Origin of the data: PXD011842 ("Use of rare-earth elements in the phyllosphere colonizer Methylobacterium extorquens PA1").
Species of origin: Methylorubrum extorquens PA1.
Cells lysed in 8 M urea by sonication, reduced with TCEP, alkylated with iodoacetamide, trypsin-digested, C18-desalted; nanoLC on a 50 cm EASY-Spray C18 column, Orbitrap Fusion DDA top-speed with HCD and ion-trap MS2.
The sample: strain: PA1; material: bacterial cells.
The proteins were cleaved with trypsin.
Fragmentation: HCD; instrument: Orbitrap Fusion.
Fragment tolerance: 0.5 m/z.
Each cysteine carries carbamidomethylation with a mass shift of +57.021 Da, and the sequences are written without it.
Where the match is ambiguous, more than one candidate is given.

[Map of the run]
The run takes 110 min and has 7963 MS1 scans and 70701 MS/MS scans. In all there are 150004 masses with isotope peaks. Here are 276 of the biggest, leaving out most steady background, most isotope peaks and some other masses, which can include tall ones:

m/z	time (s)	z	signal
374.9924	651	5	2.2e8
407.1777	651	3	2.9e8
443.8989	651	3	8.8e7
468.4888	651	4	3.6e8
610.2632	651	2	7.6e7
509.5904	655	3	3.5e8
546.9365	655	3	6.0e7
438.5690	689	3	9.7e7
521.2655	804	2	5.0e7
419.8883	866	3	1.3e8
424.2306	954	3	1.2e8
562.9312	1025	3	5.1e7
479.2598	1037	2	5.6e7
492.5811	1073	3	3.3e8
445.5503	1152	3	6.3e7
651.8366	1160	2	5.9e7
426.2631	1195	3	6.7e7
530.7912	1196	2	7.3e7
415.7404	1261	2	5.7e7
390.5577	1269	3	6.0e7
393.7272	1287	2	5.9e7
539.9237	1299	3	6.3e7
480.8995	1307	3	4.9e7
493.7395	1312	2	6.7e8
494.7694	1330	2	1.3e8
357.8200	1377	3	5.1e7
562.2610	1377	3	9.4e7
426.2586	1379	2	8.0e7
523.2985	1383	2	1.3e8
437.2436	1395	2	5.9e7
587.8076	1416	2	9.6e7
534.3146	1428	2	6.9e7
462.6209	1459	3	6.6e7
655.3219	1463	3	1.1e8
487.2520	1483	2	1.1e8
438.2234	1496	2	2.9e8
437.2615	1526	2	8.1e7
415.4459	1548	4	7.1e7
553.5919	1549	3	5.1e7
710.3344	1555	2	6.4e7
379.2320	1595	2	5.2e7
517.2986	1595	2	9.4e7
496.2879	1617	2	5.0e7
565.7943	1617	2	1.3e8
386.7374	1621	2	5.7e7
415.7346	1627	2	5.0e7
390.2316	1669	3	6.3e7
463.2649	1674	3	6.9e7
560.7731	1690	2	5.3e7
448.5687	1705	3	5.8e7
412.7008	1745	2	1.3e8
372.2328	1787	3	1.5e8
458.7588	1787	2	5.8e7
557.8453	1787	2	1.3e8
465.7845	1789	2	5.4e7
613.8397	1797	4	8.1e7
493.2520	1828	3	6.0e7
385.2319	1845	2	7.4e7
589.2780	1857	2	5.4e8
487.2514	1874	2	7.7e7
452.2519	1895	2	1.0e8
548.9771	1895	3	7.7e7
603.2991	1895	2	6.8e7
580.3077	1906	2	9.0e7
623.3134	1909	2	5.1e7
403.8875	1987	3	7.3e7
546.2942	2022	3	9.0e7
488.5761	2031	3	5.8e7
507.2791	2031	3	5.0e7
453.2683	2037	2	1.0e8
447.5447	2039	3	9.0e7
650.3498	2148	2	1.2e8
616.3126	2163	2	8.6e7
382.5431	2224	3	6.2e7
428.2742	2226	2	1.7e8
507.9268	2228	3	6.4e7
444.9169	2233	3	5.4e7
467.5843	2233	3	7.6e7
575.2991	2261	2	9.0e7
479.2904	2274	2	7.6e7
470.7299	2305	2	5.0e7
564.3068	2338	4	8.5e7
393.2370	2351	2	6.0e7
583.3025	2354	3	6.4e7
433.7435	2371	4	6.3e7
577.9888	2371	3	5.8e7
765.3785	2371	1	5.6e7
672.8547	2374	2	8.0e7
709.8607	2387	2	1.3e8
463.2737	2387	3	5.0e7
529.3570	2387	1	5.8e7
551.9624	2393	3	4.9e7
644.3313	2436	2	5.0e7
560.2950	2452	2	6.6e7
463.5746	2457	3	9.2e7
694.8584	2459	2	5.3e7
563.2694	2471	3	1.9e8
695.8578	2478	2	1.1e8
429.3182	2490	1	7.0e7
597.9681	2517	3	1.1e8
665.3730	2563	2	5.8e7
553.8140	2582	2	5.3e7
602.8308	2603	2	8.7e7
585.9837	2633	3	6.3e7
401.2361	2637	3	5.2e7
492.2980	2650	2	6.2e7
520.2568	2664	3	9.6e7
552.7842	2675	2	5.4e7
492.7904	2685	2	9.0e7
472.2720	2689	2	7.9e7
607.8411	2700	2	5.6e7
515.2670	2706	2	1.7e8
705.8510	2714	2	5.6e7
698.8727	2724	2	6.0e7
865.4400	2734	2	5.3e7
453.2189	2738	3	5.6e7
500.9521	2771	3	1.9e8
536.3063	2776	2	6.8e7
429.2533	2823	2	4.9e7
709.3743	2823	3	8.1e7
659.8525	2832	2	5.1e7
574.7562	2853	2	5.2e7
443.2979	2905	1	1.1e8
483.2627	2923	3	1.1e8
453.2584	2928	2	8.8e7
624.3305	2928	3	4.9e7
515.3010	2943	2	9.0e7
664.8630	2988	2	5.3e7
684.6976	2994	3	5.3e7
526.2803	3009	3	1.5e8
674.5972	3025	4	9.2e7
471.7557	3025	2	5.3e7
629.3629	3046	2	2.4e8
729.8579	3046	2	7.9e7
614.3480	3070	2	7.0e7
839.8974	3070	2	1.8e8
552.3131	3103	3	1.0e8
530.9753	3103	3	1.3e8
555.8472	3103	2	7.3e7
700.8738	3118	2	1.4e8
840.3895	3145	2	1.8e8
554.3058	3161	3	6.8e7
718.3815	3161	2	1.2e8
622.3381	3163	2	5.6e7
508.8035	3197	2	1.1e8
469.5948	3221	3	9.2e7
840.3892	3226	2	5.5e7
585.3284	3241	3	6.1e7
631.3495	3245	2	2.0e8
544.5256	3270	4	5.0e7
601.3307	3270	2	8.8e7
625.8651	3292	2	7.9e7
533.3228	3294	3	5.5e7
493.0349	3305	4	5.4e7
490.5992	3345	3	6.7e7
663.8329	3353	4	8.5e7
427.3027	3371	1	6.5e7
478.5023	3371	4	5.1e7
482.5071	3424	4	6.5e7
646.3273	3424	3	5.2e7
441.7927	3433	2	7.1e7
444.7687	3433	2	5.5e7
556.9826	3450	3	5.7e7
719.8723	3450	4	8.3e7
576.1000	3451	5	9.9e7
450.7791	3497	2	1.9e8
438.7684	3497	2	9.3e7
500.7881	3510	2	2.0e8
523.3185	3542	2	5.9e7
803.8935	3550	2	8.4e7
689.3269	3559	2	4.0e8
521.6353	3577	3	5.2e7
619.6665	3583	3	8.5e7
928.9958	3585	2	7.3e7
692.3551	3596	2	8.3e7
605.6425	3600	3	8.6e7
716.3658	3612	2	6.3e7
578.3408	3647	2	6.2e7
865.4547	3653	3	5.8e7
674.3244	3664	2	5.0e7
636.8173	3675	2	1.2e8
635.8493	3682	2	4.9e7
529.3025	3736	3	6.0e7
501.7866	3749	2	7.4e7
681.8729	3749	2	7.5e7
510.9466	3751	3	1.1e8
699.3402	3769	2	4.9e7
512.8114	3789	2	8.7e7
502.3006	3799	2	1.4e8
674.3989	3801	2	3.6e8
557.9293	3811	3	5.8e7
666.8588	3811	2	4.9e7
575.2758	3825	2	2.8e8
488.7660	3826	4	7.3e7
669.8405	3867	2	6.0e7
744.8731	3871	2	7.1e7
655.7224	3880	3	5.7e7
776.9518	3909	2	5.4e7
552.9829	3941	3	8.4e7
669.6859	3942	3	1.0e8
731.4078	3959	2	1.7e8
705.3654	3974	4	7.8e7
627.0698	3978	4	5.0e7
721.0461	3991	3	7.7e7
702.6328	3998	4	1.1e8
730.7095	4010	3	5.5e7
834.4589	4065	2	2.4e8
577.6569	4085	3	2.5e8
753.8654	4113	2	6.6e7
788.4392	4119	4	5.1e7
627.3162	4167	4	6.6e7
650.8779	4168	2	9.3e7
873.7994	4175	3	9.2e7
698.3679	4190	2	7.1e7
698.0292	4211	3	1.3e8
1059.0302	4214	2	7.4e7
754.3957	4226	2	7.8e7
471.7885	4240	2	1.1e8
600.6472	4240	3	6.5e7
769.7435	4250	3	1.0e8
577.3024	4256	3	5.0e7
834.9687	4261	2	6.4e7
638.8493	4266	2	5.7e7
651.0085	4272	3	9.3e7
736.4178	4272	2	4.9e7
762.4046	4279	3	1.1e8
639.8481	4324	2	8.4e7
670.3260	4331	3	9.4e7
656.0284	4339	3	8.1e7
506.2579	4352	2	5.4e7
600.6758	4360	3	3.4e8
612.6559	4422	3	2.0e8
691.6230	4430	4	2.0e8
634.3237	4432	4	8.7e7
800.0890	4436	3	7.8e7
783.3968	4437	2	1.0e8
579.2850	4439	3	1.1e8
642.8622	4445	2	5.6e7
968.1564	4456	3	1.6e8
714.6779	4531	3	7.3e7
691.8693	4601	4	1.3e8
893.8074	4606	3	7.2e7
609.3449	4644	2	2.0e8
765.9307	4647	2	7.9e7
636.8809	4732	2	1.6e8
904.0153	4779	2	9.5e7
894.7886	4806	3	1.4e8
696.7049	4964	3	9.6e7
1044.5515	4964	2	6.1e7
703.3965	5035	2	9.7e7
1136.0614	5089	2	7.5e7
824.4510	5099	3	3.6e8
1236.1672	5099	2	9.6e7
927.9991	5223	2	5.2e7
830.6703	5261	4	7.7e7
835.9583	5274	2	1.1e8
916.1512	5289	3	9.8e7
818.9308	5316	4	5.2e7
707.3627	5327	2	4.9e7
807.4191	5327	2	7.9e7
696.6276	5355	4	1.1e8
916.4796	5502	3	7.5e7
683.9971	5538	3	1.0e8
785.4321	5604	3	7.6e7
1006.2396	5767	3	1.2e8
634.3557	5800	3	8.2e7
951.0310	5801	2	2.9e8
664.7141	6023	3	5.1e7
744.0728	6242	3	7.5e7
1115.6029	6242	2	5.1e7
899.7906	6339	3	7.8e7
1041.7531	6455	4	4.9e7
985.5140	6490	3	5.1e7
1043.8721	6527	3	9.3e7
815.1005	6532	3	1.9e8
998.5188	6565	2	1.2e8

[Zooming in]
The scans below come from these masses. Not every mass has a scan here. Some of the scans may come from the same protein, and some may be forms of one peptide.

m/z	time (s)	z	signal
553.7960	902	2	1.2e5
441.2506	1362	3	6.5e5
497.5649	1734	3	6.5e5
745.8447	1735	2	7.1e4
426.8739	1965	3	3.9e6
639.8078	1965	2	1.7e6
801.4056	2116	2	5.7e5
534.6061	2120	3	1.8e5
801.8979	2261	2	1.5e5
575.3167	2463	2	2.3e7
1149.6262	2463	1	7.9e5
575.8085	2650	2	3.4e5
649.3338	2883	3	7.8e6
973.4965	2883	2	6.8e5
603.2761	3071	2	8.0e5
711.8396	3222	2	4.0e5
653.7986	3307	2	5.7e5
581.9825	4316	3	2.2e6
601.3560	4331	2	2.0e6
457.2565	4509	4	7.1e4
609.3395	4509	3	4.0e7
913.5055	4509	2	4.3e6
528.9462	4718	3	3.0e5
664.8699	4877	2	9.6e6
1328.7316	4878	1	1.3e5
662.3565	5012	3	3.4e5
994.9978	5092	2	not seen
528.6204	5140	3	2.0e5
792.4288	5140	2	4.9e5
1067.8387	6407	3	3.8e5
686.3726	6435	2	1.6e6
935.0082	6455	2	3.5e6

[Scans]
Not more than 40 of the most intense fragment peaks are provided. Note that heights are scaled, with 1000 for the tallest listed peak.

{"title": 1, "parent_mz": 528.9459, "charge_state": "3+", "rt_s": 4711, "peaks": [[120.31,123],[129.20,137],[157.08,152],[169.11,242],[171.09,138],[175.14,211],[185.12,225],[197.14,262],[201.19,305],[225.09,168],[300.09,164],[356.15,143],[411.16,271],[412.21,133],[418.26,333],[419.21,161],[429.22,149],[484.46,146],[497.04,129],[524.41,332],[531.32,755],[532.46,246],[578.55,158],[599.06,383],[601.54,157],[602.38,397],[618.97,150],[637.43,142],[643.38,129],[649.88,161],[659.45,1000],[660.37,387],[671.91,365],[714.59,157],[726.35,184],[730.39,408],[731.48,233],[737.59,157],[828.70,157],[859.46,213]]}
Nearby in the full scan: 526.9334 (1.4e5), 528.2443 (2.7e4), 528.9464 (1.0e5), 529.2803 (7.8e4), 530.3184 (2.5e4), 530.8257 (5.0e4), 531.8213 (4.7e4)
Peak annotations: {"y1 +R": 175.14, "y3 +NE": 418.26, "y4 +L": 531.32, "y5 +A": 602.38, "y6 +G": 659.45, "y7 +A": 730.39, "y8 +E": 859.46, "y13++": 671.91, "b4": 429.22, "b7 +LLA": 726.35, "y1-H2O": 157.08, "b2-H2O": 225.09, "b4-H2O": 411.16, "b6-H2O": 637.43, "y4 iso1": 532.46, "y6 iso1": 660.37, "y7 iso1": 731.48}
Interpretation: ELEGLLAEAGALNER
Match probability: 0.99
Alternative assignments: none in contention
Source protein: Methenyltetrahydrofolate cyclohydrolase (BK022_03810, A0A1S1P9A3, Methylorubrum extorquens)

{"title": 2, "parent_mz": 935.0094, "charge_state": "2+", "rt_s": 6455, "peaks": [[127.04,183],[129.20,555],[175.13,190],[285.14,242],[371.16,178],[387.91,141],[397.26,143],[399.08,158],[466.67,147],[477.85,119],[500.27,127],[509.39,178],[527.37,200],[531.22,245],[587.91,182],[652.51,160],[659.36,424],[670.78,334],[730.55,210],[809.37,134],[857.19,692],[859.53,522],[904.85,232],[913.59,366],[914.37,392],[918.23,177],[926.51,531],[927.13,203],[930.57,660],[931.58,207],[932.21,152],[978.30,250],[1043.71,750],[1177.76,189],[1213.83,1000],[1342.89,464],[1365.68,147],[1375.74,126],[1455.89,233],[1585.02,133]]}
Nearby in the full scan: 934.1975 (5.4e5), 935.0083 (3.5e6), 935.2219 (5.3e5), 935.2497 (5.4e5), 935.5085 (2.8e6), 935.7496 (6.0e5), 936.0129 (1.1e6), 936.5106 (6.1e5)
Relative to scan 1, the neutral mass is about 284.19 Da heavier. Shared peaks include that scan's y1, y4, y6, y7 and y8.
Peak annotations: {"y1 +R": 175.13, "y4 +LNE": 531.22, "y6 +GA": 659.36, "y7 +A": 730.55, "y8 +E": 859.53, "y9 +A": 930.57, "y10 +L": 1043.71, "y12 +GL": 1213.83, "y13 +E": 1342.89, "y14 +L": 1455.89, "y15 +E": 1585.02, "y16++ +K": 857.19, "b2 +[Carbamyl]-LK": 285.14, "b4 +EL": 527.37, "b3-NH3": 397.26, "b4-H2O": 509.39, "b7-NH3": 809.37, "a1": 129.20, "y9 iso1": 931.58}
Interpretation: [Carbamyl]-LKELEGLLAEAGALNER
Match probability: 0.80
Alternative assignments: LK[Carbamyl]ELEGLLAEAGALNER (confidence 0.05)
The site of the modification is ambiguous.
Source protein: Methenyltetrahydrofolate cyclohydrolase (BK022_03810, A0A1S1P9A3, Methylorubrum extorquens)

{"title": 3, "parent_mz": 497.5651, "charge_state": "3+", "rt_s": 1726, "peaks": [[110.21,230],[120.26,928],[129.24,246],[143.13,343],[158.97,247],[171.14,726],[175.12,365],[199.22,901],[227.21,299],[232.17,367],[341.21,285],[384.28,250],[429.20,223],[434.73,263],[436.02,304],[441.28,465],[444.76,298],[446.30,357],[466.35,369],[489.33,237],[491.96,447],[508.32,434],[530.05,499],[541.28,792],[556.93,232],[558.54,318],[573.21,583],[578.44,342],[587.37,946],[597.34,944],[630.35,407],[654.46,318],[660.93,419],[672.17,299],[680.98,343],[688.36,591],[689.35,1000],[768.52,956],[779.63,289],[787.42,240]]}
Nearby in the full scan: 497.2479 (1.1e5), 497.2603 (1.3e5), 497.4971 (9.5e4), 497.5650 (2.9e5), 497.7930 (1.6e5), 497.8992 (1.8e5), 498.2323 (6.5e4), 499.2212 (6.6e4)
Peak annotations: {"y1 +R": 175.12, "y3 +CT": 436.02, "y4 +H": 573.21, "y5 +D": 688.36, "y6 +V": 787.42, "y8++ +NN": 508.32, "y10++ +GT": 587.37, "y11++ +F": 660.93, "y12++ +G": 689.35, "b2 +LG": 171.14, "a2": 143.13, "precursor-H2O+++": 491.96, "imm(H)": 110.21, "imm(F)": 120.26}
Interpretation: LGFGTNNVDHCTR
Match probability: 0.99
Alternative assignments: none in contention
Source protein: Tungsten-containing formate dehydrogenase, alpha subunit (fdh1A, A0A2N9AIY3, Methylorubrum extorquens)

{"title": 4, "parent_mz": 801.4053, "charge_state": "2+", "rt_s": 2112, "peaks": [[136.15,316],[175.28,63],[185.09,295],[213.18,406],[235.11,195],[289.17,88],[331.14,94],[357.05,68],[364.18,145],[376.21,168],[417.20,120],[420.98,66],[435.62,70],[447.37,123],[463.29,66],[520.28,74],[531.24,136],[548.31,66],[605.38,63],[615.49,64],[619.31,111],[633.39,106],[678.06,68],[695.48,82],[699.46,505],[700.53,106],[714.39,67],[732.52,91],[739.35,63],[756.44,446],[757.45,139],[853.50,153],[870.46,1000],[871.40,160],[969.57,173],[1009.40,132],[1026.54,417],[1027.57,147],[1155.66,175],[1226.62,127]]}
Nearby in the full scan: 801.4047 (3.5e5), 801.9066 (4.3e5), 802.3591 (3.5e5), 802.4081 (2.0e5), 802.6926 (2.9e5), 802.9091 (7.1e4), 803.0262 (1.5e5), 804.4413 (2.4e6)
Peak annotations: {"y1 +R": 175.28, "y2 +N": 289.17, "y3 +Q": 417.20, "y4 +N": 531.24, "y6 +PA": 699.46, "y7 +G": 756.44, "y8 +N": 870.46, "y8++": 435.62, "y9 +V": 969.57, "y10 +G": 1026.54, "y11 +E": 1155.66, "y12 +A": 1226.62, "y13++ +Y": 695.48, "b2 +IV": 213.18, "b3 +Y": 376.21, "b4 +A": 447.37, "b6 +EG": 633.39, "b7 +V": 732.52, "y7-NH3": 739.35, "y8-NH3": 853.50, "b6-H2O": 615.49, "b7-H2O": 714.39, "a2": 185.09, "a5": 548.31, "a6": 605.38, "imm(Y)": 136.15, "y6 iso1": 700.53, "y7 iso1": 757.45, "y8 iso1": 871.40, "y10 iso1": 1027.57}
Interpretation: IVYAEGVNGPANQNR
Match probability: 0.99
Alternative assignments: none in contention
Source protein: Tungsten-containing formate dehydrogenase, alpha subunit (fdh1A, A0A2N9AIY3, Methylorubrum extorquens)

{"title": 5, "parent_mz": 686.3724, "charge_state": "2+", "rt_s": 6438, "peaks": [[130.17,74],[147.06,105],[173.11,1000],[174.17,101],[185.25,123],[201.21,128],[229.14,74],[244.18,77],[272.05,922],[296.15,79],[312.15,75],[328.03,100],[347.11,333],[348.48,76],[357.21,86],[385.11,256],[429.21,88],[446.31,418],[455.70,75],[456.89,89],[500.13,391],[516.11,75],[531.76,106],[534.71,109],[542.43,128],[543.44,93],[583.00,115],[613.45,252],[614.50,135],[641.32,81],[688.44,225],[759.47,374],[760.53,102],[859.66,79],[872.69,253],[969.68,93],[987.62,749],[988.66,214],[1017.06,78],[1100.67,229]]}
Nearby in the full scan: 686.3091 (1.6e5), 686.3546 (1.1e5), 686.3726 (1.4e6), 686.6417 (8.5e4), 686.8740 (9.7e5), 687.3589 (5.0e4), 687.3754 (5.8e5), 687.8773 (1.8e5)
Peak annotations: {"y1 +K": 147.06, "y3 +AE": 347.11, "y4 +V": 446.31, "y6 +EI": 688.44, "y7 +A": 759.47, "y8 +L": 872.69, "y9 +D": 987.62, "y10 +I": 1100.67, "b1 +[Carbamyl]-E": 173.11, "b2 +V": 272.05, "b3 +I": 385.11, "b4 +D": 500.13, "b5 +L": 613.45, "y1-NH3": 130.17, "y4-NH3": 429.21, "y9-H2O": 969.68, "a2": 244.18, "a3": 357.21, "b5 iso1": 614.50, "y7 iso1": 760.53, "y9 iso1": 988.66}
Interpretation: [Carbamyl]-EVIDLAEIVAEK
Match probability: 0.90
Alternative assignments: none in contention
Source protein: Methenyltetrahydrofolate cyclohydrolase (BK022_03810, A0A1S1P9A3, Methylorubrum extorquens)

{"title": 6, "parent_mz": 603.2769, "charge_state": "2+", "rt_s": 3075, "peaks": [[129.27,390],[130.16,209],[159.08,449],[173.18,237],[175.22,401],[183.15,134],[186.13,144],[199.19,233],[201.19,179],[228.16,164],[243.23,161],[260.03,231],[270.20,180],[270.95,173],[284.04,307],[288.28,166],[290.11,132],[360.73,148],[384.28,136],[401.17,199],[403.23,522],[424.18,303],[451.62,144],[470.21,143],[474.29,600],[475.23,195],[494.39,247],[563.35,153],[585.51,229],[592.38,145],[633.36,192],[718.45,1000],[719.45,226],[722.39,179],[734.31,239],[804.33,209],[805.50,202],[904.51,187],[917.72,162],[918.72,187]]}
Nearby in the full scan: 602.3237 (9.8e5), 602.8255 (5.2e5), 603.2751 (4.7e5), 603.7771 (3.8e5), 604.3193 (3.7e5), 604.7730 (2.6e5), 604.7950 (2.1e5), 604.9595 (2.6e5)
Peak annotations: {"y1 +R": 175.22, "y2 +D": 290.11, "y3 +L": 403.23, "y4 +A": 474.29, "y6 +DE": 718.45, "y7 +W": 904.51, "b2 +EA": 201.19, "b2-H2O": 183.15, "b4-H2O": 470.21, "a2": 173.18, "imm(W)": 159.08, "y4 iso1": 475.23, "y6 iso1": 719.45}
Interpretation: EATWDEALDR
Match probability: 0.99
Alternative assignments: none in contention
Source protein: Tungsten-containing formate dehydrogenase, alpha subunit (fdh1A, A0A2N9AIY3, Methylorubrum extorquens)

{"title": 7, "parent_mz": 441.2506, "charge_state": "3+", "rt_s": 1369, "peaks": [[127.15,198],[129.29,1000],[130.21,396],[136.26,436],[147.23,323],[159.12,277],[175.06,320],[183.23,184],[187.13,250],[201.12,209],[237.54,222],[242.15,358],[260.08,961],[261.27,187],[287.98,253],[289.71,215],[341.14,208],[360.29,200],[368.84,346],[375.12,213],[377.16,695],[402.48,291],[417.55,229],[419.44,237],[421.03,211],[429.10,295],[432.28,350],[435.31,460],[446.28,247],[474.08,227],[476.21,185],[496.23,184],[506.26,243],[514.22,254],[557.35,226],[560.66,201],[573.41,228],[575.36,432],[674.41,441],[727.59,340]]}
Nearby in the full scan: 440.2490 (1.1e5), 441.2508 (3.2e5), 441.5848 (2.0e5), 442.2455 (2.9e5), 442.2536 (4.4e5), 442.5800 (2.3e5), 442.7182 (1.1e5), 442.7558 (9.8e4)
Peak annotations: {"y1 +K": 147.23, "y2 +L": 260.08, "y3 +D": 375.12, "y4 +A": 446.28, "y5 +E": 575.36, "y6 +V": 674.41, "y7++ +E": 402.48, "b2++ +KK": 129.29, "y2-H2O": 242.15, "y5-H2O": 557.35, "precursor-H2O+++": 435.31, "imm(Y)": 136.26}
Interpretation: KKYVEVEADLK
Match probability: 0.99
Alternative assignments: none in contention
Source protein: Methenyltetrahydrofolate cyclohydrolase (BK022_03810, A0A1S1P9A3, Methylorubrum extorquens)

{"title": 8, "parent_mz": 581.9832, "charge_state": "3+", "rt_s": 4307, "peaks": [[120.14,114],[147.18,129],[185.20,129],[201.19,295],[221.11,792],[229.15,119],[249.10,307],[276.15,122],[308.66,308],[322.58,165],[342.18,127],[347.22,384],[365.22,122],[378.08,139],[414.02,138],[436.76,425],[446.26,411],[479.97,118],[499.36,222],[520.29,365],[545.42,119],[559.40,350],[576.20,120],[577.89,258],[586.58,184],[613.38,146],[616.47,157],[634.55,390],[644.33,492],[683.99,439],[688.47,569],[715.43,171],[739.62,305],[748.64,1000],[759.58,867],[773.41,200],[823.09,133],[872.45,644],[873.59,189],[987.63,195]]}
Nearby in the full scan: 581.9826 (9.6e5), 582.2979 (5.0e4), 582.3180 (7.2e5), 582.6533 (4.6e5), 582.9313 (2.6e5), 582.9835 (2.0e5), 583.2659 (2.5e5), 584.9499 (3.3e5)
Relative to scan 5, this peptide measures about 372.20 Da heavier. Shared peaks include scan 5's y1, y3, y4, y6, y7 and y9. Moved by the same mass: that scan's b1 to 545.42 (b4 here), b2 to 644.33 (b5 here).
Peak annotations: {"y1 +K": 147.18, "y2 +E": 276.15, "y3 +A": 347.22, "y4 +V": 446.26, "y5 +I": 559.40, "y6 +E": 688.47, "y7 +A": 759.58, "y9 +DL": 987.63, "y14++": 823.09, "b4": 545.42, "b5 +V": 644.33, "b5++": 322.58, "y8++ or b7++": 436.76, "b7 or y8": 872.45, "precursor-H2O+++": 576.20}
Interpretation: VCREVIDLAEIVAEK
Match probability: 0.99
Alternative assignments: none in contention
Source protein: Methenyltetrahydrofolate cyclohydrolase (BK022_03810, A0A1S1P9A3, Methylorubrum extorquens)

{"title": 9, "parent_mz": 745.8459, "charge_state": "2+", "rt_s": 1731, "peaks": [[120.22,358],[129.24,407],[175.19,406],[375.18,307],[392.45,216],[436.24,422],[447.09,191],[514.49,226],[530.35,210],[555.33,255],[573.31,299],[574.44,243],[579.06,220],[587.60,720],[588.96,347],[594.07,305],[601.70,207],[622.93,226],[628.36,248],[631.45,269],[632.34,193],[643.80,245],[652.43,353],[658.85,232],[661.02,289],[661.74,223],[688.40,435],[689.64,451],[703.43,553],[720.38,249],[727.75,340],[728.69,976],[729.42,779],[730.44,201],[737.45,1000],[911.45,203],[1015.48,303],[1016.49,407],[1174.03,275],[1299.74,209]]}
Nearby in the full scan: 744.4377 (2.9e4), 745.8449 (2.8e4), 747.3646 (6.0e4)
Same neutral mass as scan 3, at another charge and at about the same time. Recurring here: scan 3's y1, y3, y4, y5, y10++, y11++ and y12++.
Peak annotations: {"y1 +R": 175.19, "y3 +CT": 436.24, "y4 +H": 573.31, "y5 +D": 688.40, "y8 +NNV": 1015.48, "y10++ +GT": 587.60, "y11++ +F": 661.02, "y12++ +G": 689.64, "b4": 375.18, "b12++": 658.85, "y4-H2O": 555.33, "imm(F)": 120.22}
Interpretation: LGFGTNNVDHCTR
Match probability: 0.99
Alternative assignments: none in contention
Source protein: Tungsten-containing formate dehydrogenase, alpha subunit (fdh1A, A0A2N9AIY3, Methylorubrum extorquens)

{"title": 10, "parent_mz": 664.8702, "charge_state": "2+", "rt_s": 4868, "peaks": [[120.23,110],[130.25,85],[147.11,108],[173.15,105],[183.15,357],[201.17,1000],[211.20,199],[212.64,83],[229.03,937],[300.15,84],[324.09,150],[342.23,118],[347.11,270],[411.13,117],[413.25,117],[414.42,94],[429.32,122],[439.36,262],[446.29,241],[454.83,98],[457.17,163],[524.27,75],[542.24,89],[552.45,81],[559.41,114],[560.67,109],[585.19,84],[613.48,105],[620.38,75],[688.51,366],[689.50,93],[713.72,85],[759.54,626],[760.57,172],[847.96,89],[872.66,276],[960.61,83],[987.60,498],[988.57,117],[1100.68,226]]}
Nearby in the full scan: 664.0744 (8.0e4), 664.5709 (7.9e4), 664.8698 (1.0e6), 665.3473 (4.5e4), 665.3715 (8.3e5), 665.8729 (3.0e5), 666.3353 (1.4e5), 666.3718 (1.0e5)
Compared with scan 5, the neutral mass is about 43.00 Da lighter. The peaks in common include scan 5's y1, y3, y4, y6, y7, y8, y9 and y10. Moved by the same mass: that scan's b2 to 229.03, b3 to 342.23, b4 to 457.17.
Peak annotations: {"y1 +K": 147.11, "y3 +AE": 347.11, "y4 +V": 446.29, "y5 +I": 559.41, "y6 +E": 688.51, "y7 +A": 759.54, "y8 +L": 872.66, "y9 +D": 987.60, "y10 +I": 1100.68, "b2 +EV": 229.03, "b3 +I": 342.23, "b4 +D": 457.17, "b2-H2O": 211.20, "b3-H2O": 324.09, "b4-H2O": 439.36, "b5-H2O": 552.45, "a2": 201.17, "a4 or y4-NH3": 429.32, "y6 iso1": 689.50, "y7 iso1": 760.57, "y9 iso1": 988.57}
Interpretation: EVIDLAEIVAEK
Match probability: 0.99
Alternative assignments: none in contention
Source protein: Methenyltetrahydrofolate cyclohydrolase (BK022_03810, A0A1S1P9A3, Methylorubrum extorquens)

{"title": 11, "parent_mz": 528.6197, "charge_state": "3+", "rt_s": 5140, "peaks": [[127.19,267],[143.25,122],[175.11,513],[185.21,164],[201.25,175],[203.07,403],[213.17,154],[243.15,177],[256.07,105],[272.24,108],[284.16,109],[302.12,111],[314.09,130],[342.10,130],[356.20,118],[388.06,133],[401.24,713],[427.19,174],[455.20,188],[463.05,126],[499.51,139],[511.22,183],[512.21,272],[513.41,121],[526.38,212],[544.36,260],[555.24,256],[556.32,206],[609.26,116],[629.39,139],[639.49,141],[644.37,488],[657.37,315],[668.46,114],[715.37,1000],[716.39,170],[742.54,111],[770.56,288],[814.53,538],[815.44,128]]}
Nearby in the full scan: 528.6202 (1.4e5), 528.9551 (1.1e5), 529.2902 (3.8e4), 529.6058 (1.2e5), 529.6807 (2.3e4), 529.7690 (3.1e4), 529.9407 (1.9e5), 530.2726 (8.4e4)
Peak annotations: {"y1 +R": 175.11, "y3 +PE": 401.24, "y3++": 201.25, "y5 +DQ": 644.37, "y6 +A": 715.37, "y7 +V": 814.53, "b2 +AM": 203.07, "b3 +V": 302.12, "b5 +LE": 544.36, "b6 +L": 657.37, "b7 +L": 770.56, "b3-H2O": 284.16, "b5-H2O": 526.38, "a6": 629.39, "y6 iso1": 716.39, "y7 iso1": 815.44}
Interpretation: AMVLELLVADQPER
Match probability: 0.99
Alternative assignments: none in contention
Source protein: Tungsten-containing formate dehydrogenase, alpha subunit (fdh1A, A0A2N9AIY3, Methylorubrum extorquens)

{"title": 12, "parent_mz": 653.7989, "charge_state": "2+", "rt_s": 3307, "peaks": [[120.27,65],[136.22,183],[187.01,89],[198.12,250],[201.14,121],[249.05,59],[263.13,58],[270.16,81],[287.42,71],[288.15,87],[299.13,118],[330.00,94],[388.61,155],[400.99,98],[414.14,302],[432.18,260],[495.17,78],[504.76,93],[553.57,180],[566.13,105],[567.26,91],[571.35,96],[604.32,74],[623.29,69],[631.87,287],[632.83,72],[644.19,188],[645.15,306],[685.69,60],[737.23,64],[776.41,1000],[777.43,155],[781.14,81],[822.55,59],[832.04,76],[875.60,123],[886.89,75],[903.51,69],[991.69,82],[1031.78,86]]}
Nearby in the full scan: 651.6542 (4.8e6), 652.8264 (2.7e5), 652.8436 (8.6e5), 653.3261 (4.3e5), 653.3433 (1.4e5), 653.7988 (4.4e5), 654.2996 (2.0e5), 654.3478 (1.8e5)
Peak annotations: {"y3 +CCR": 495.17, "y4 +A": 566.13, "y6 +PL": 776.41, "y6++": 388.61, "y7 +V": 875.60, "b4": 432.18, "b2-H2O": 198.12, "b3-H2O": 299.13, "b4-H2O": 414.14, "precursor-H2O++": 645.15, "y6 iso1": 777.43}
Interpretation: [Carbamyl]-TATDVPLACCR
Match probability: 0.40
Alternative assignments: none in contention
Source protein: Methenyltetrahydrofolate cyclohydrolase (BK022_03810, A0A1S1P9A3, Methylorubrum extorquens), if the peptide is right

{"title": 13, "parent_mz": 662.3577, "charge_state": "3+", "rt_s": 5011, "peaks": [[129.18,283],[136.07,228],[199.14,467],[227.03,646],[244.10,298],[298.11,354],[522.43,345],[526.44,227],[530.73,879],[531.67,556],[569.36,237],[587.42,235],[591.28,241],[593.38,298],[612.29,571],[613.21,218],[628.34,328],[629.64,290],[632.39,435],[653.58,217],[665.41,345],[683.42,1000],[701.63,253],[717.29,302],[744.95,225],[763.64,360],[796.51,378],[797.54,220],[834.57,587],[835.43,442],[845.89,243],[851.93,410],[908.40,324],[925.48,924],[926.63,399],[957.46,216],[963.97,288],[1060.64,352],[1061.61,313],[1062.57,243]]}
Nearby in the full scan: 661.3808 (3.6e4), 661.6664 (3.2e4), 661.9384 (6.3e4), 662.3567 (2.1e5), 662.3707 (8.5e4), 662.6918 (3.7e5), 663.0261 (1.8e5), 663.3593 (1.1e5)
Peak annotations: {"y2 +PK": 244.10, "y5 +FMA": 593.38, "y7 +VA": 763.64, "y8 +A": 834.57, "y10 +PE": 1060.64, "y10++": 530.73, "y14++": 744.95, "b7": 683.42, "b8 +L": 796.51, "b9 +E": 925.48, "b7-H2O": 665.41, "a1 or y1-H2O": 129.18, "b6 or b12++": 612.29, "b8 iso1": 797.54, "b9 iso1": 926.63}
Interpretation: RAGVLDALEPEAVAFMAPK
Match probability: 0.99
Alternative assignments: none in contention
Source protein: Tungsten-containing formate dehydrogenase, alpha subunit (fdh1A, A0A2N9AIY3, Methylorubrum extorquens)

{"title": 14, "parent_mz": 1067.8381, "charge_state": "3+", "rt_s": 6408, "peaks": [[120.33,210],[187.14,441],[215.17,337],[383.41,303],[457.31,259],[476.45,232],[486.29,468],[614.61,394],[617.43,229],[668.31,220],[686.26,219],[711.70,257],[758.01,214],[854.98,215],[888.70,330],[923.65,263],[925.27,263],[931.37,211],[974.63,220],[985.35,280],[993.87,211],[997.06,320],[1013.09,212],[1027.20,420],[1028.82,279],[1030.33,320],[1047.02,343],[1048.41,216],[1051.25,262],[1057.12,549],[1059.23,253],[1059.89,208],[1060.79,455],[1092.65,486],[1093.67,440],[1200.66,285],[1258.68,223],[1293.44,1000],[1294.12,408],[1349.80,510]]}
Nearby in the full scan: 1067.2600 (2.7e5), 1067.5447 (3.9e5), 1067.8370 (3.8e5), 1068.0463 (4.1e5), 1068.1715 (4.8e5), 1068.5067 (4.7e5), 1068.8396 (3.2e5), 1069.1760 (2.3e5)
Peak annotations: {"y13++": 711.70, "y19++": 1028.82, "y19+++": 686.26, "y25++": 1349.80, "b2 +TL": 215.17, "b6": 617.43, "b5-H2O": 486.29, "a2": 187.14, "y24++ or y11": 1293.44, "imm(F)": 120.33}
Interpretation: TLTGMIADDVEAFDAVMGAYGLPKNTDEEK
Match probability: 0.60
Alternative assignments: none in contention
Source protein: Methenyltetrahydrofolate cyclohydrolase (BK022_03810, A0A1S1P9A3, Methylorubrum extorquens), if the peptide is right

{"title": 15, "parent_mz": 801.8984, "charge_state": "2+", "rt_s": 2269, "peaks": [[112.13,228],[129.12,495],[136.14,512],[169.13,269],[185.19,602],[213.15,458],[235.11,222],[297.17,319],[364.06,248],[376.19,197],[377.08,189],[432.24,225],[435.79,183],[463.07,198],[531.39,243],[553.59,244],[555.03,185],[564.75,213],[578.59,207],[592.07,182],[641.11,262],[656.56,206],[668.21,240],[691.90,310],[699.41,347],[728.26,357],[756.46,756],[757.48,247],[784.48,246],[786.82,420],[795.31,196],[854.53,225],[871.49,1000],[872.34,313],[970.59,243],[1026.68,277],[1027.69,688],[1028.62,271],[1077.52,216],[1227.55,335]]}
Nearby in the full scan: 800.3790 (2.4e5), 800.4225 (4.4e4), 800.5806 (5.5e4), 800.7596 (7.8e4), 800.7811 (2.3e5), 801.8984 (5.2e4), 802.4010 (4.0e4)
Against scan 4, this peptide measures about 0.99 Da heavier. Recurring here: that scan's b2, b3, y4, y6 and y7.
Peak annotations: {"y4": 531.39, "y6 +PA": 699.41, "y7 +G": 756.46, "y8 +N[Deamidated]": 871.49, "y9 +V": 970.59, "y10 +G": 1027.69, "y12 +AE": 1227.55, "b2 +IV": 213.15, "b3 +Y": 376.19, "y8-NH3": 854.53, "a2": 185.19, "imm(Y)": 136.14, "y7 iso1": 757.48, "y8 iso1": 872.34, "y10 iso1": 1028.62}
Interpretation: IVYAEGVN[Deamidated]GPANQNR
Match probability: 0.98
Alternative assignments: none in contention
Source protein: Tungsten-containing formate dehydrogenase, alpha subunit (fdh1A, A0A2N9AIY3, Methylorubrum extorquens)

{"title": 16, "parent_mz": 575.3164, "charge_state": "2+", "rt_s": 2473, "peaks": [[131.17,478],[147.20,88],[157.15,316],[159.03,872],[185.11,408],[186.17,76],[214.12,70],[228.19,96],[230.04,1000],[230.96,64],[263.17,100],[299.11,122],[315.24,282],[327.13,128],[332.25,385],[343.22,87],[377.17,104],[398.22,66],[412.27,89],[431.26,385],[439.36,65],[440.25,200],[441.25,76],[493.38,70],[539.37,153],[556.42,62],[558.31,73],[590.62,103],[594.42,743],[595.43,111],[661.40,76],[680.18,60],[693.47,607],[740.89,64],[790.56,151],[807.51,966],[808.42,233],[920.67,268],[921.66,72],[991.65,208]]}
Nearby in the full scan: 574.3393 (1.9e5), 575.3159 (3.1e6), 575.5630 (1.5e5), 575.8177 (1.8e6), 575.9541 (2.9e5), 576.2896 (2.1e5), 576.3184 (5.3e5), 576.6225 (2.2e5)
Peak annotations: {"y1 +K": 147.20, "y3 +NA": 332.25, "y4 +V": 431.26, "y5 +Y": 594.42, "y6 +V": 693.47, "y7 +N": 807.51, "y8 +L": 920.67, "y9 +A": 991.65, "b2 +SA": 159.03, "b3 +A": 230.04, "b4 +L": 343.22, "b6 +NV": 556.42, "b5-H2O": 439.36, "b5-NH3": 440.25, "b6-NH3": 539.37, "a2": 131.17, "a4 or y3-NH3": 315.24, "a8 or y7-NH3": 790.56, "b5-NH3 iso1": 441.25, "y5 iso1": 595.43, "y7 iso1": 808.42, "y8 iso1": 921.66}
Interpretation: SAALNVYVNAK
Match probability: 0.99
Alternative assignments: none in contention
Source protein: Methenyltetrahydrofolate cyclohydrolase (BK022_03810, A0A1S1P9A3, Methylorubrum extorquens)

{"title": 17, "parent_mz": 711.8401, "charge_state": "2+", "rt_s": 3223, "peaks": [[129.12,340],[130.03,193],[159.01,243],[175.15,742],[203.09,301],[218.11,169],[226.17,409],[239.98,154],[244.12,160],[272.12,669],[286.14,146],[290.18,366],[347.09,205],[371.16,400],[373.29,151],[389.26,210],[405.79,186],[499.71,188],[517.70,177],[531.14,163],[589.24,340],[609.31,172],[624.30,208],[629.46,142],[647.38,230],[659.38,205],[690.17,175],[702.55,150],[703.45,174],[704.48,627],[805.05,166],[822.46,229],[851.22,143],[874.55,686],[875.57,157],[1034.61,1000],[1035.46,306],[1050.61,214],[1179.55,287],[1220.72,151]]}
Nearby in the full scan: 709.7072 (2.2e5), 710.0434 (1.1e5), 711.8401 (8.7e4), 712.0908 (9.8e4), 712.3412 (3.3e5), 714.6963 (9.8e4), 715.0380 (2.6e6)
Peak annotations: {"y5": 589.24, "y6 +D": 704.48, "y8 +GI": 874.55, "y9 +C": 1034.61, "y11 +SV": 1220.72, "b2 +MA": 203.09, "b3 +S": 290.18, "b3-H2O": 272.12, "b4-H2O": 371.16, "b5-H2O": 531.14, "y1 or a2": 175.15, "b4 or y3": 389.26, "y8 iso1": 875.57, "y9 iso1": 1035.46}
Interpretation: MASVCGIDAETLR
Match probability: 0.99
Alternative assignments: none in contention
Source protein: Tungsten-containing formate dehydrogenase, alpha subunit (fdh1A, A0A2N9AIY3, Methylorubrum extorquens)

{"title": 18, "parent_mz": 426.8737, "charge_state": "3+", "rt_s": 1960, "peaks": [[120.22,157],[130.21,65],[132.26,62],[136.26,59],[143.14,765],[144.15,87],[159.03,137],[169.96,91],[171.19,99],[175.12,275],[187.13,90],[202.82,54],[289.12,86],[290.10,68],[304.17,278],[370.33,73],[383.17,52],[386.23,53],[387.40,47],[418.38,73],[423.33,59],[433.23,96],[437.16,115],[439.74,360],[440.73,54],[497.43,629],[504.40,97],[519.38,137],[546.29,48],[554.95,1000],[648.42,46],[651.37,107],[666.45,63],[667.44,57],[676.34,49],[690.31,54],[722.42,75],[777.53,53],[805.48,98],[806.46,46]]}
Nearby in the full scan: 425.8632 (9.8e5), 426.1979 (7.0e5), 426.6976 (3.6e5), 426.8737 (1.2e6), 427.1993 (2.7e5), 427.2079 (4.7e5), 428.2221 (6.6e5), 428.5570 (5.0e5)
Peak annotations: {"y1 +R": 175.12, "y2 +E": 304.17, "y3 +E": 433.23, "y4 +A": 504.40, "y5 +F": 651.37, "y6 +A": 722.42, "y7++ +R": 439.74, "y8++ +D": 497.43, "y9++ +D": 554.95, "b2 +GL": 171.19, "b4-H2O": 383.17, "a2": 143.14, "imm(F)": 120.22}
Interpretation: GLDDRAFAEER
Match probability: 0.99
Alternative assignments: none in contention
Source protein: Methenyltetrahydrofolate cyclohydrolase (BK022_03810, A0A1S1P9A3, Methylorubrum extorquens)

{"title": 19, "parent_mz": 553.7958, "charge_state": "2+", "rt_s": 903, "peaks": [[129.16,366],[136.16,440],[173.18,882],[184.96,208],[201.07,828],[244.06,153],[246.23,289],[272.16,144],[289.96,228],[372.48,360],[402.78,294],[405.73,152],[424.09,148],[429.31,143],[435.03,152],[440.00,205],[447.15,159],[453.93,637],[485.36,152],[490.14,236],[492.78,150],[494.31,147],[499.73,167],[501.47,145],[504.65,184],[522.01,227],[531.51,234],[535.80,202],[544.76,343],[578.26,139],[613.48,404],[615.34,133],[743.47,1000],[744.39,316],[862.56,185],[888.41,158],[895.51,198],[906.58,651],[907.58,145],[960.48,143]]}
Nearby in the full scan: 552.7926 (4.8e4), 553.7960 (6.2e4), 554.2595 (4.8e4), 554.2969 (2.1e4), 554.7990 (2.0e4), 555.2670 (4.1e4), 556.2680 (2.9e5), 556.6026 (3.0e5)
Peak annotations: {"y2 +VK": 246.23, "y4 +RE": 531.51, "y6 +PD": 743.47, "y6++": 372.48, "y7 +Y": 906.58, "y7++": 453.93, "b2 +TV": 201.07, "b8": 960.48, "y1-H2O": 129.16, "a2": 173.18, "precursor-H2O++": 544.76, "imm(Y)": 136.16, "y6 iso1": 744.39, "y7 iso1": 907.58}
Interpretation: TVYPDREVK
Match probability: 0.98
Alternative assignments: none in contention
Source protein: Tungsten-containing formate dehydrogenase, alpha subunit (fdh1A, A0A2N9AIY3, Methylorubrum extorquens)

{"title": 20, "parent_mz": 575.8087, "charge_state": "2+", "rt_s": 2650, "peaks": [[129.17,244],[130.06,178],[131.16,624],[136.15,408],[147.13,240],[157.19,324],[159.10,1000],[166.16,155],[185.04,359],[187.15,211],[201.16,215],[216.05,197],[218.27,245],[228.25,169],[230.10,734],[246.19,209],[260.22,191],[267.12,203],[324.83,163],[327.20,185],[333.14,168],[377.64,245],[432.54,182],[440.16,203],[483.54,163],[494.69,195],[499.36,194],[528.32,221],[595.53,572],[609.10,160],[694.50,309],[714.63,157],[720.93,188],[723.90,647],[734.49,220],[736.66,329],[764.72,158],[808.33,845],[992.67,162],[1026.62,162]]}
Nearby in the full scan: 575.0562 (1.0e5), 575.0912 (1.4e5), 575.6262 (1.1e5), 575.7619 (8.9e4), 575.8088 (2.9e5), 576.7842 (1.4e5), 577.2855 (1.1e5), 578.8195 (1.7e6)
Relative to scan 16, this peptide measures about 0.98 Da heavier. Shared peaks include scan 16's b2, b3 and y1.
Peak annotations: {"y1 +K": 147.13, "y2 +A": 218.27, "y3 +N[Deamidated]": 333.14, "y5 +YV": 595.53, "y6 +V": 694.50, "y7 +N": 808.33, "y9 +AL": 992.67, "b2 +SA": 159.10, "b3 +A": 230.10, "y1-H2O": 129.17, "y2-NH3": 201.16, "b5-NH3": 440.16, "a2": 131.16, "a6": 528.32, "imm(Y)": 136.15}
Interpretation: SAALNVYVN[Deamidated]AK
Match probability: 0.99
Alternative assignments: none in contention
Source protein: Methenyltetrahydrofolate cyclohydrolase (BK022_03810, A0A1S1P9A3, Methylorubrum extorquens)

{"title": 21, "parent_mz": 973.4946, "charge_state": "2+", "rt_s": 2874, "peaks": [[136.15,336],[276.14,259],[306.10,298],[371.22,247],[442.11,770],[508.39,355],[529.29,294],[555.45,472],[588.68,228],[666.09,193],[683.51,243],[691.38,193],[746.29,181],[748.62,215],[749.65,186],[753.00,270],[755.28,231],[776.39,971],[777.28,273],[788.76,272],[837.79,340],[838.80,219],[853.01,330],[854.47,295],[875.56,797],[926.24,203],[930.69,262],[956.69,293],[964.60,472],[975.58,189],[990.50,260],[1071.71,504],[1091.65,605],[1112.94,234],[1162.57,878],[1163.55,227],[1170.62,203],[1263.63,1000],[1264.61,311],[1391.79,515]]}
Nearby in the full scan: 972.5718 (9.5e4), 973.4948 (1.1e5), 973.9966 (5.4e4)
Peak annotations: {"y6": 776.39, "y7 +V": 875.56, "y8 +D": 990.50, "y9 +T": 1091.65, "y10 +A": 1162.57, "y11 +T": 1263.63, "y12 +K": 1391.79, "y13++ +L": 753.00, "y14++ +A": 788.76, "y15++ +E": 853.01, "b3 +IQE": 371.22, "b4 +A": 442.11, "b5 +L": 555.45, "b6 +K": 683.51, "b9 +TAT": 956.69, "b10 +D": 1071.71, "b11 +V": 1170.62, "precursor-H2O++": 964.60, "y6 iso1": 777.28, "y10 iso1": 1163.55, "y11 iso1": 1264.61}
Interpretation: IQEALKTATDVPLACCR
Match probability: 0.99
Alternative assignments: none in contention
Source protein: Methenyltetrahydrofolate cyclohydrolase (BK022_03810, A0A1S1P9A3, Methylorubrum extorquens)

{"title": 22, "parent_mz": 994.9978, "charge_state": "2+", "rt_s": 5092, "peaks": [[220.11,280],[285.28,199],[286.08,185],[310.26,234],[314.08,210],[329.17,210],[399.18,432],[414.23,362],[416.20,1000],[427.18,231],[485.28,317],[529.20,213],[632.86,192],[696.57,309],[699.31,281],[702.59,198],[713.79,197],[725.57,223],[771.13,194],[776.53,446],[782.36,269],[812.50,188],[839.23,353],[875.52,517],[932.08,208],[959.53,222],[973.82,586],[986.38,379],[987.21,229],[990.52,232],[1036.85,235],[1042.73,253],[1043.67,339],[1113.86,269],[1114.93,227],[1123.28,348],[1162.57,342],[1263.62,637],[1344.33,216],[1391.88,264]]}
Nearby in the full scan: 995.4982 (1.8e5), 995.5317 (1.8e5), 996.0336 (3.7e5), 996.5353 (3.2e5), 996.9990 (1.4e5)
Compared with scan 21, this peptide measures about 43.01 Da heavier. Recurring here: scan 21's y6, y7, y8, y10, y11 and y12. Shifted by that mass: scan 21's b3 to 414.23, b4 to 485.28.
Peak annotations: {"y6": 776.53, "y7 +V": 875.52, "y8 +D": 990.52, "y10 +AT": 1162.57, "y11 +T": 1263.62, "y12 +K": 1391.88, "y12++": 696.57, "b2 +[Carbamyl]-IQ": 285.28, "b3 +E": 414.23, "b4 +A": 485.28, "precursor-H2O++": 986.38}
Interpretation: [Carbamyl]-IQEALKTATDVPLACCR
Match probability: 0.85
Alternative assignments: none in contention
Source protein: Methenyltetrahydrofolate cyclohydrolase (BK022_03810, A0A1S1P9A3, Methylorubrum extorquens)

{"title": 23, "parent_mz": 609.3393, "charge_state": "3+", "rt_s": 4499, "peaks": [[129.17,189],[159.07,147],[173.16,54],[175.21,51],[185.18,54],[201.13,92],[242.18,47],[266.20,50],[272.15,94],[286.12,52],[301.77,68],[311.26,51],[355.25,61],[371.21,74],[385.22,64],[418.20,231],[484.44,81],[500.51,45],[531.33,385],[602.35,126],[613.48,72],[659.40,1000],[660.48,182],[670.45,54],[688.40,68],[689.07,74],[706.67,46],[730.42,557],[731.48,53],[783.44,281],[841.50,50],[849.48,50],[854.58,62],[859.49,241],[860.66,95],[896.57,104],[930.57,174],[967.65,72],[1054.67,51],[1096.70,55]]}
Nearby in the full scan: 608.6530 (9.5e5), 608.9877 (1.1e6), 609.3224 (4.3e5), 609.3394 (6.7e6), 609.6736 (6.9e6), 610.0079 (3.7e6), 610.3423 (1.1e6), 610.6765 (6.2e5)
Against scan 1, the neutral mass is about 241.18 Da heavier. Recurring here: that scan's y1, y3, y4, y5, y6, y7 and y8. Shifted by that mass: scan 1's b4 to 670.45 (b6 here), b7 to 967.65 (b9 here).
Peak annotations: {"y1 +R": 175.21, "y3 +NE": 418.20, "y4 +L": 531.33, "y4++": 266.20, "y5 +A": 602.35, "y5++": 301.77, "y6 +G": 659.40, "y7 +A": 730.42, "y8 +E": 859.49, "y9 +A": 930.57, "b2 +LK": 242.18, "b3 +E": 371.21, "b5 +LE": 613.48, "b6 +G": 670.45, "b7 +L": 783.44, "b8 +L": 896.57, "b9 +A": 967.65, "b10 +E": 1096.70, "y2-H2O": 286.12, "y8-H2O": 841.50, "b4 or b9++": 484.44, "y6 iso1": 660.48, "y7 iso1": 731.48, "y8 iso1": 860.66}
Interpretation: LKELEGLLAEAGALNER
Match probability: 0.99
Alternative assignments: none in contention
Source protein: Methenyltetrahydrofolate cyclohydrolase (BK022_03810, A0A1S1P9A3, Methylorubrum extorquens)

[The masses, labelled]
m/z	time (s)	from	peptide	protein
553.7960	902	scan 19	TVYPDREVK	fdh1A
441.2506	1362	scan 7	KKYVEVEADLK	Methenyltetrahydrofolate cyclohydrolase (A0A1S1P9A3)
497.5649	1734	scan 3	LGFGTNNVDHCTR	fdh1A
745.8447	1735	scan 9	LGFGTNNVDHCTR	fdh1A
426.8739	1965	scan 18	GLDDRAFAEER	Methenyltetrahydrofolate cyclohydrolase (A0A1S1P9A3)
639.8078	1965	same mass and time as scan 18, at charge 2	GLDDRAFAEER	Methenyltetrahydrofolate cyclohydrolase (A0A1S1P9A3)
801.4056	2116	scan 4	IVYAEGVNGPANQNR	fdh1A
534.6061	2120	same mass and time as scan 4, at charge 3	IVYAEGVNGPANQNR	fdh1A
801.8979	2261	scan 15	IVYAEGVN[Deamidated]GPANQNR	fdh1A
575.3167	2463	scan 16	SAALNVYVNAK	Methenyltetrahydrofolate cyclohydrolase (A0A1S1P9A3)
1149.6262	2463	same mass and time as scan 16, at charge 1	SAALNVYVNAK	Methenyltetrahydrofolate cyclohydrolase (A0A1S1P9A3)
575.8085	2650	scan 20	SAALNVYVN[Deamidated]AK	Methenyltetrahydrofolate cyclohydrolase (A0A1S1P9A3)
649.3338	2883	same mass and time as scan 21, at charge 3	IQEALKTATDVPLACCR	Methenyltetrahydrofolate cyclohydrolase (A0A1S1P9A3)
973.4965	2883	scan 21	IQEALKTATDVPLACCR	Methenyltetrahydrofolate cyclohydrolase (A0A1S1P9A3)
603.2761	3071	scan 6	EATWDEALDR	fdh1A
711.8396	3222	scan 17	MASVCGIDAETLR	fdh1A
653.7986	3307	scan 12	[Carbamyl]-TATDVPLACCR (only a guess)	Methenyltetrahydrofolate cyclohydrolase (A0A1S1P9A3), if the peptide is right
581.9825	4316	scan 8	VCREVIDLAEIVAEK	Methenyltetrahydrofolate cyclohydrolase (A0A1S1P9A3)
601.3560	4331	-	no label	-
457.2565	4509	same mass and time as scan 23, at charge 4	LKELEGLLAEAGALNER	Methenyltetrahydrofolate cyclohydrolase (A0A1S1P9A3)
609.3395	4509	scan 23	LKELEGLLAEAGALNER	Methenyltetrahydrofolate cyclohydrolase (A0A1S1P9A3)
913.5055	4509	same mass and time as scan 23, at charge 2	LKELEGLLAEAGALNER	Methenyltetrahydrofolate cyclohydrolase (A0A1S1P9A3)
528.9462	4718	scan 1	ELEGLLAEAGALNER	Methenyltetrahydrofolate cyclohydrolase (A0A1S1P9A3)
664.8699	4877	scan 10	EVIDLAEIVAEK	Methenyltetrahydrofolate cyclohydrolase (A0A1S1P9A3)
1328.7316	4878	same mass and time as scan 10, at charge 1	EVIDLAEIVAEK	Methenyltetrahydrofolate cyclohydrolase (A0A1S1P9A3)
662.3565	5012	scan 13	RAGVLDALEPEAVAFMAPK	fdh1A
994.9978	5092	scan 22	[Carbamyl]-IQEALKTATDVPLACCR	Methenyltetrahydrofolate cyclohydrolase (A0A1S1P9A3)
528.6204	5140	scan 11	AMVLELLVADQPER	fdh1A
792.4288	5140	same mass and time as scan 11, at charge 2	AMVLELLVADQPER	fdh1A
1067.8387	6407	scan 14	TLTGMIADDVEAFDAVMGAYGLPKNTDEEK (uncertain)	Methenyltetrahydrofolate cyclohydrolase (A0A1S1P9A3), if the peptide is right
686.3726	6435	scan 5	[Carbamyl]-EVIDLAEIVAEK	Methenyltetrahydrofolate cyclohydrolase (A0A1S1P9A3)
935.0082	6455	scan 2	[Carbamyl]-LKELEGLLAEAGALNER (site uncertain)	Methenyltetrahydrofolate cyclohydrolase (A0A1S1P9A3)

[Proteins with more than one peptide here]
- Scans 1, 2, 5, 7, 8, 10, 16, 18, 20, 21, 22 and 23: 8 peptides of Methenyltetrahydrofolate cyclohydrolase (BK022_03810, A0A1S1P9A3, Methylorubrum extorquens). These scans cover residues 49-59, 107-138 and 160-198 of its 208 residues. Scans 12 and 14 may belong here too.
- Scans 3, 4, 6, 9, 11, 13, 15, 17 and 19: 7 peptides of Tungsten-containing formate dehydrogenase, alpha subunit (fdh1A, A0A2N9AIY3, Methylorubrum extorquens). These scans cover residues 154-167, 284-292, 313-327, 374-383, 422-434, 564-576 and 888-906 of its 989 residues.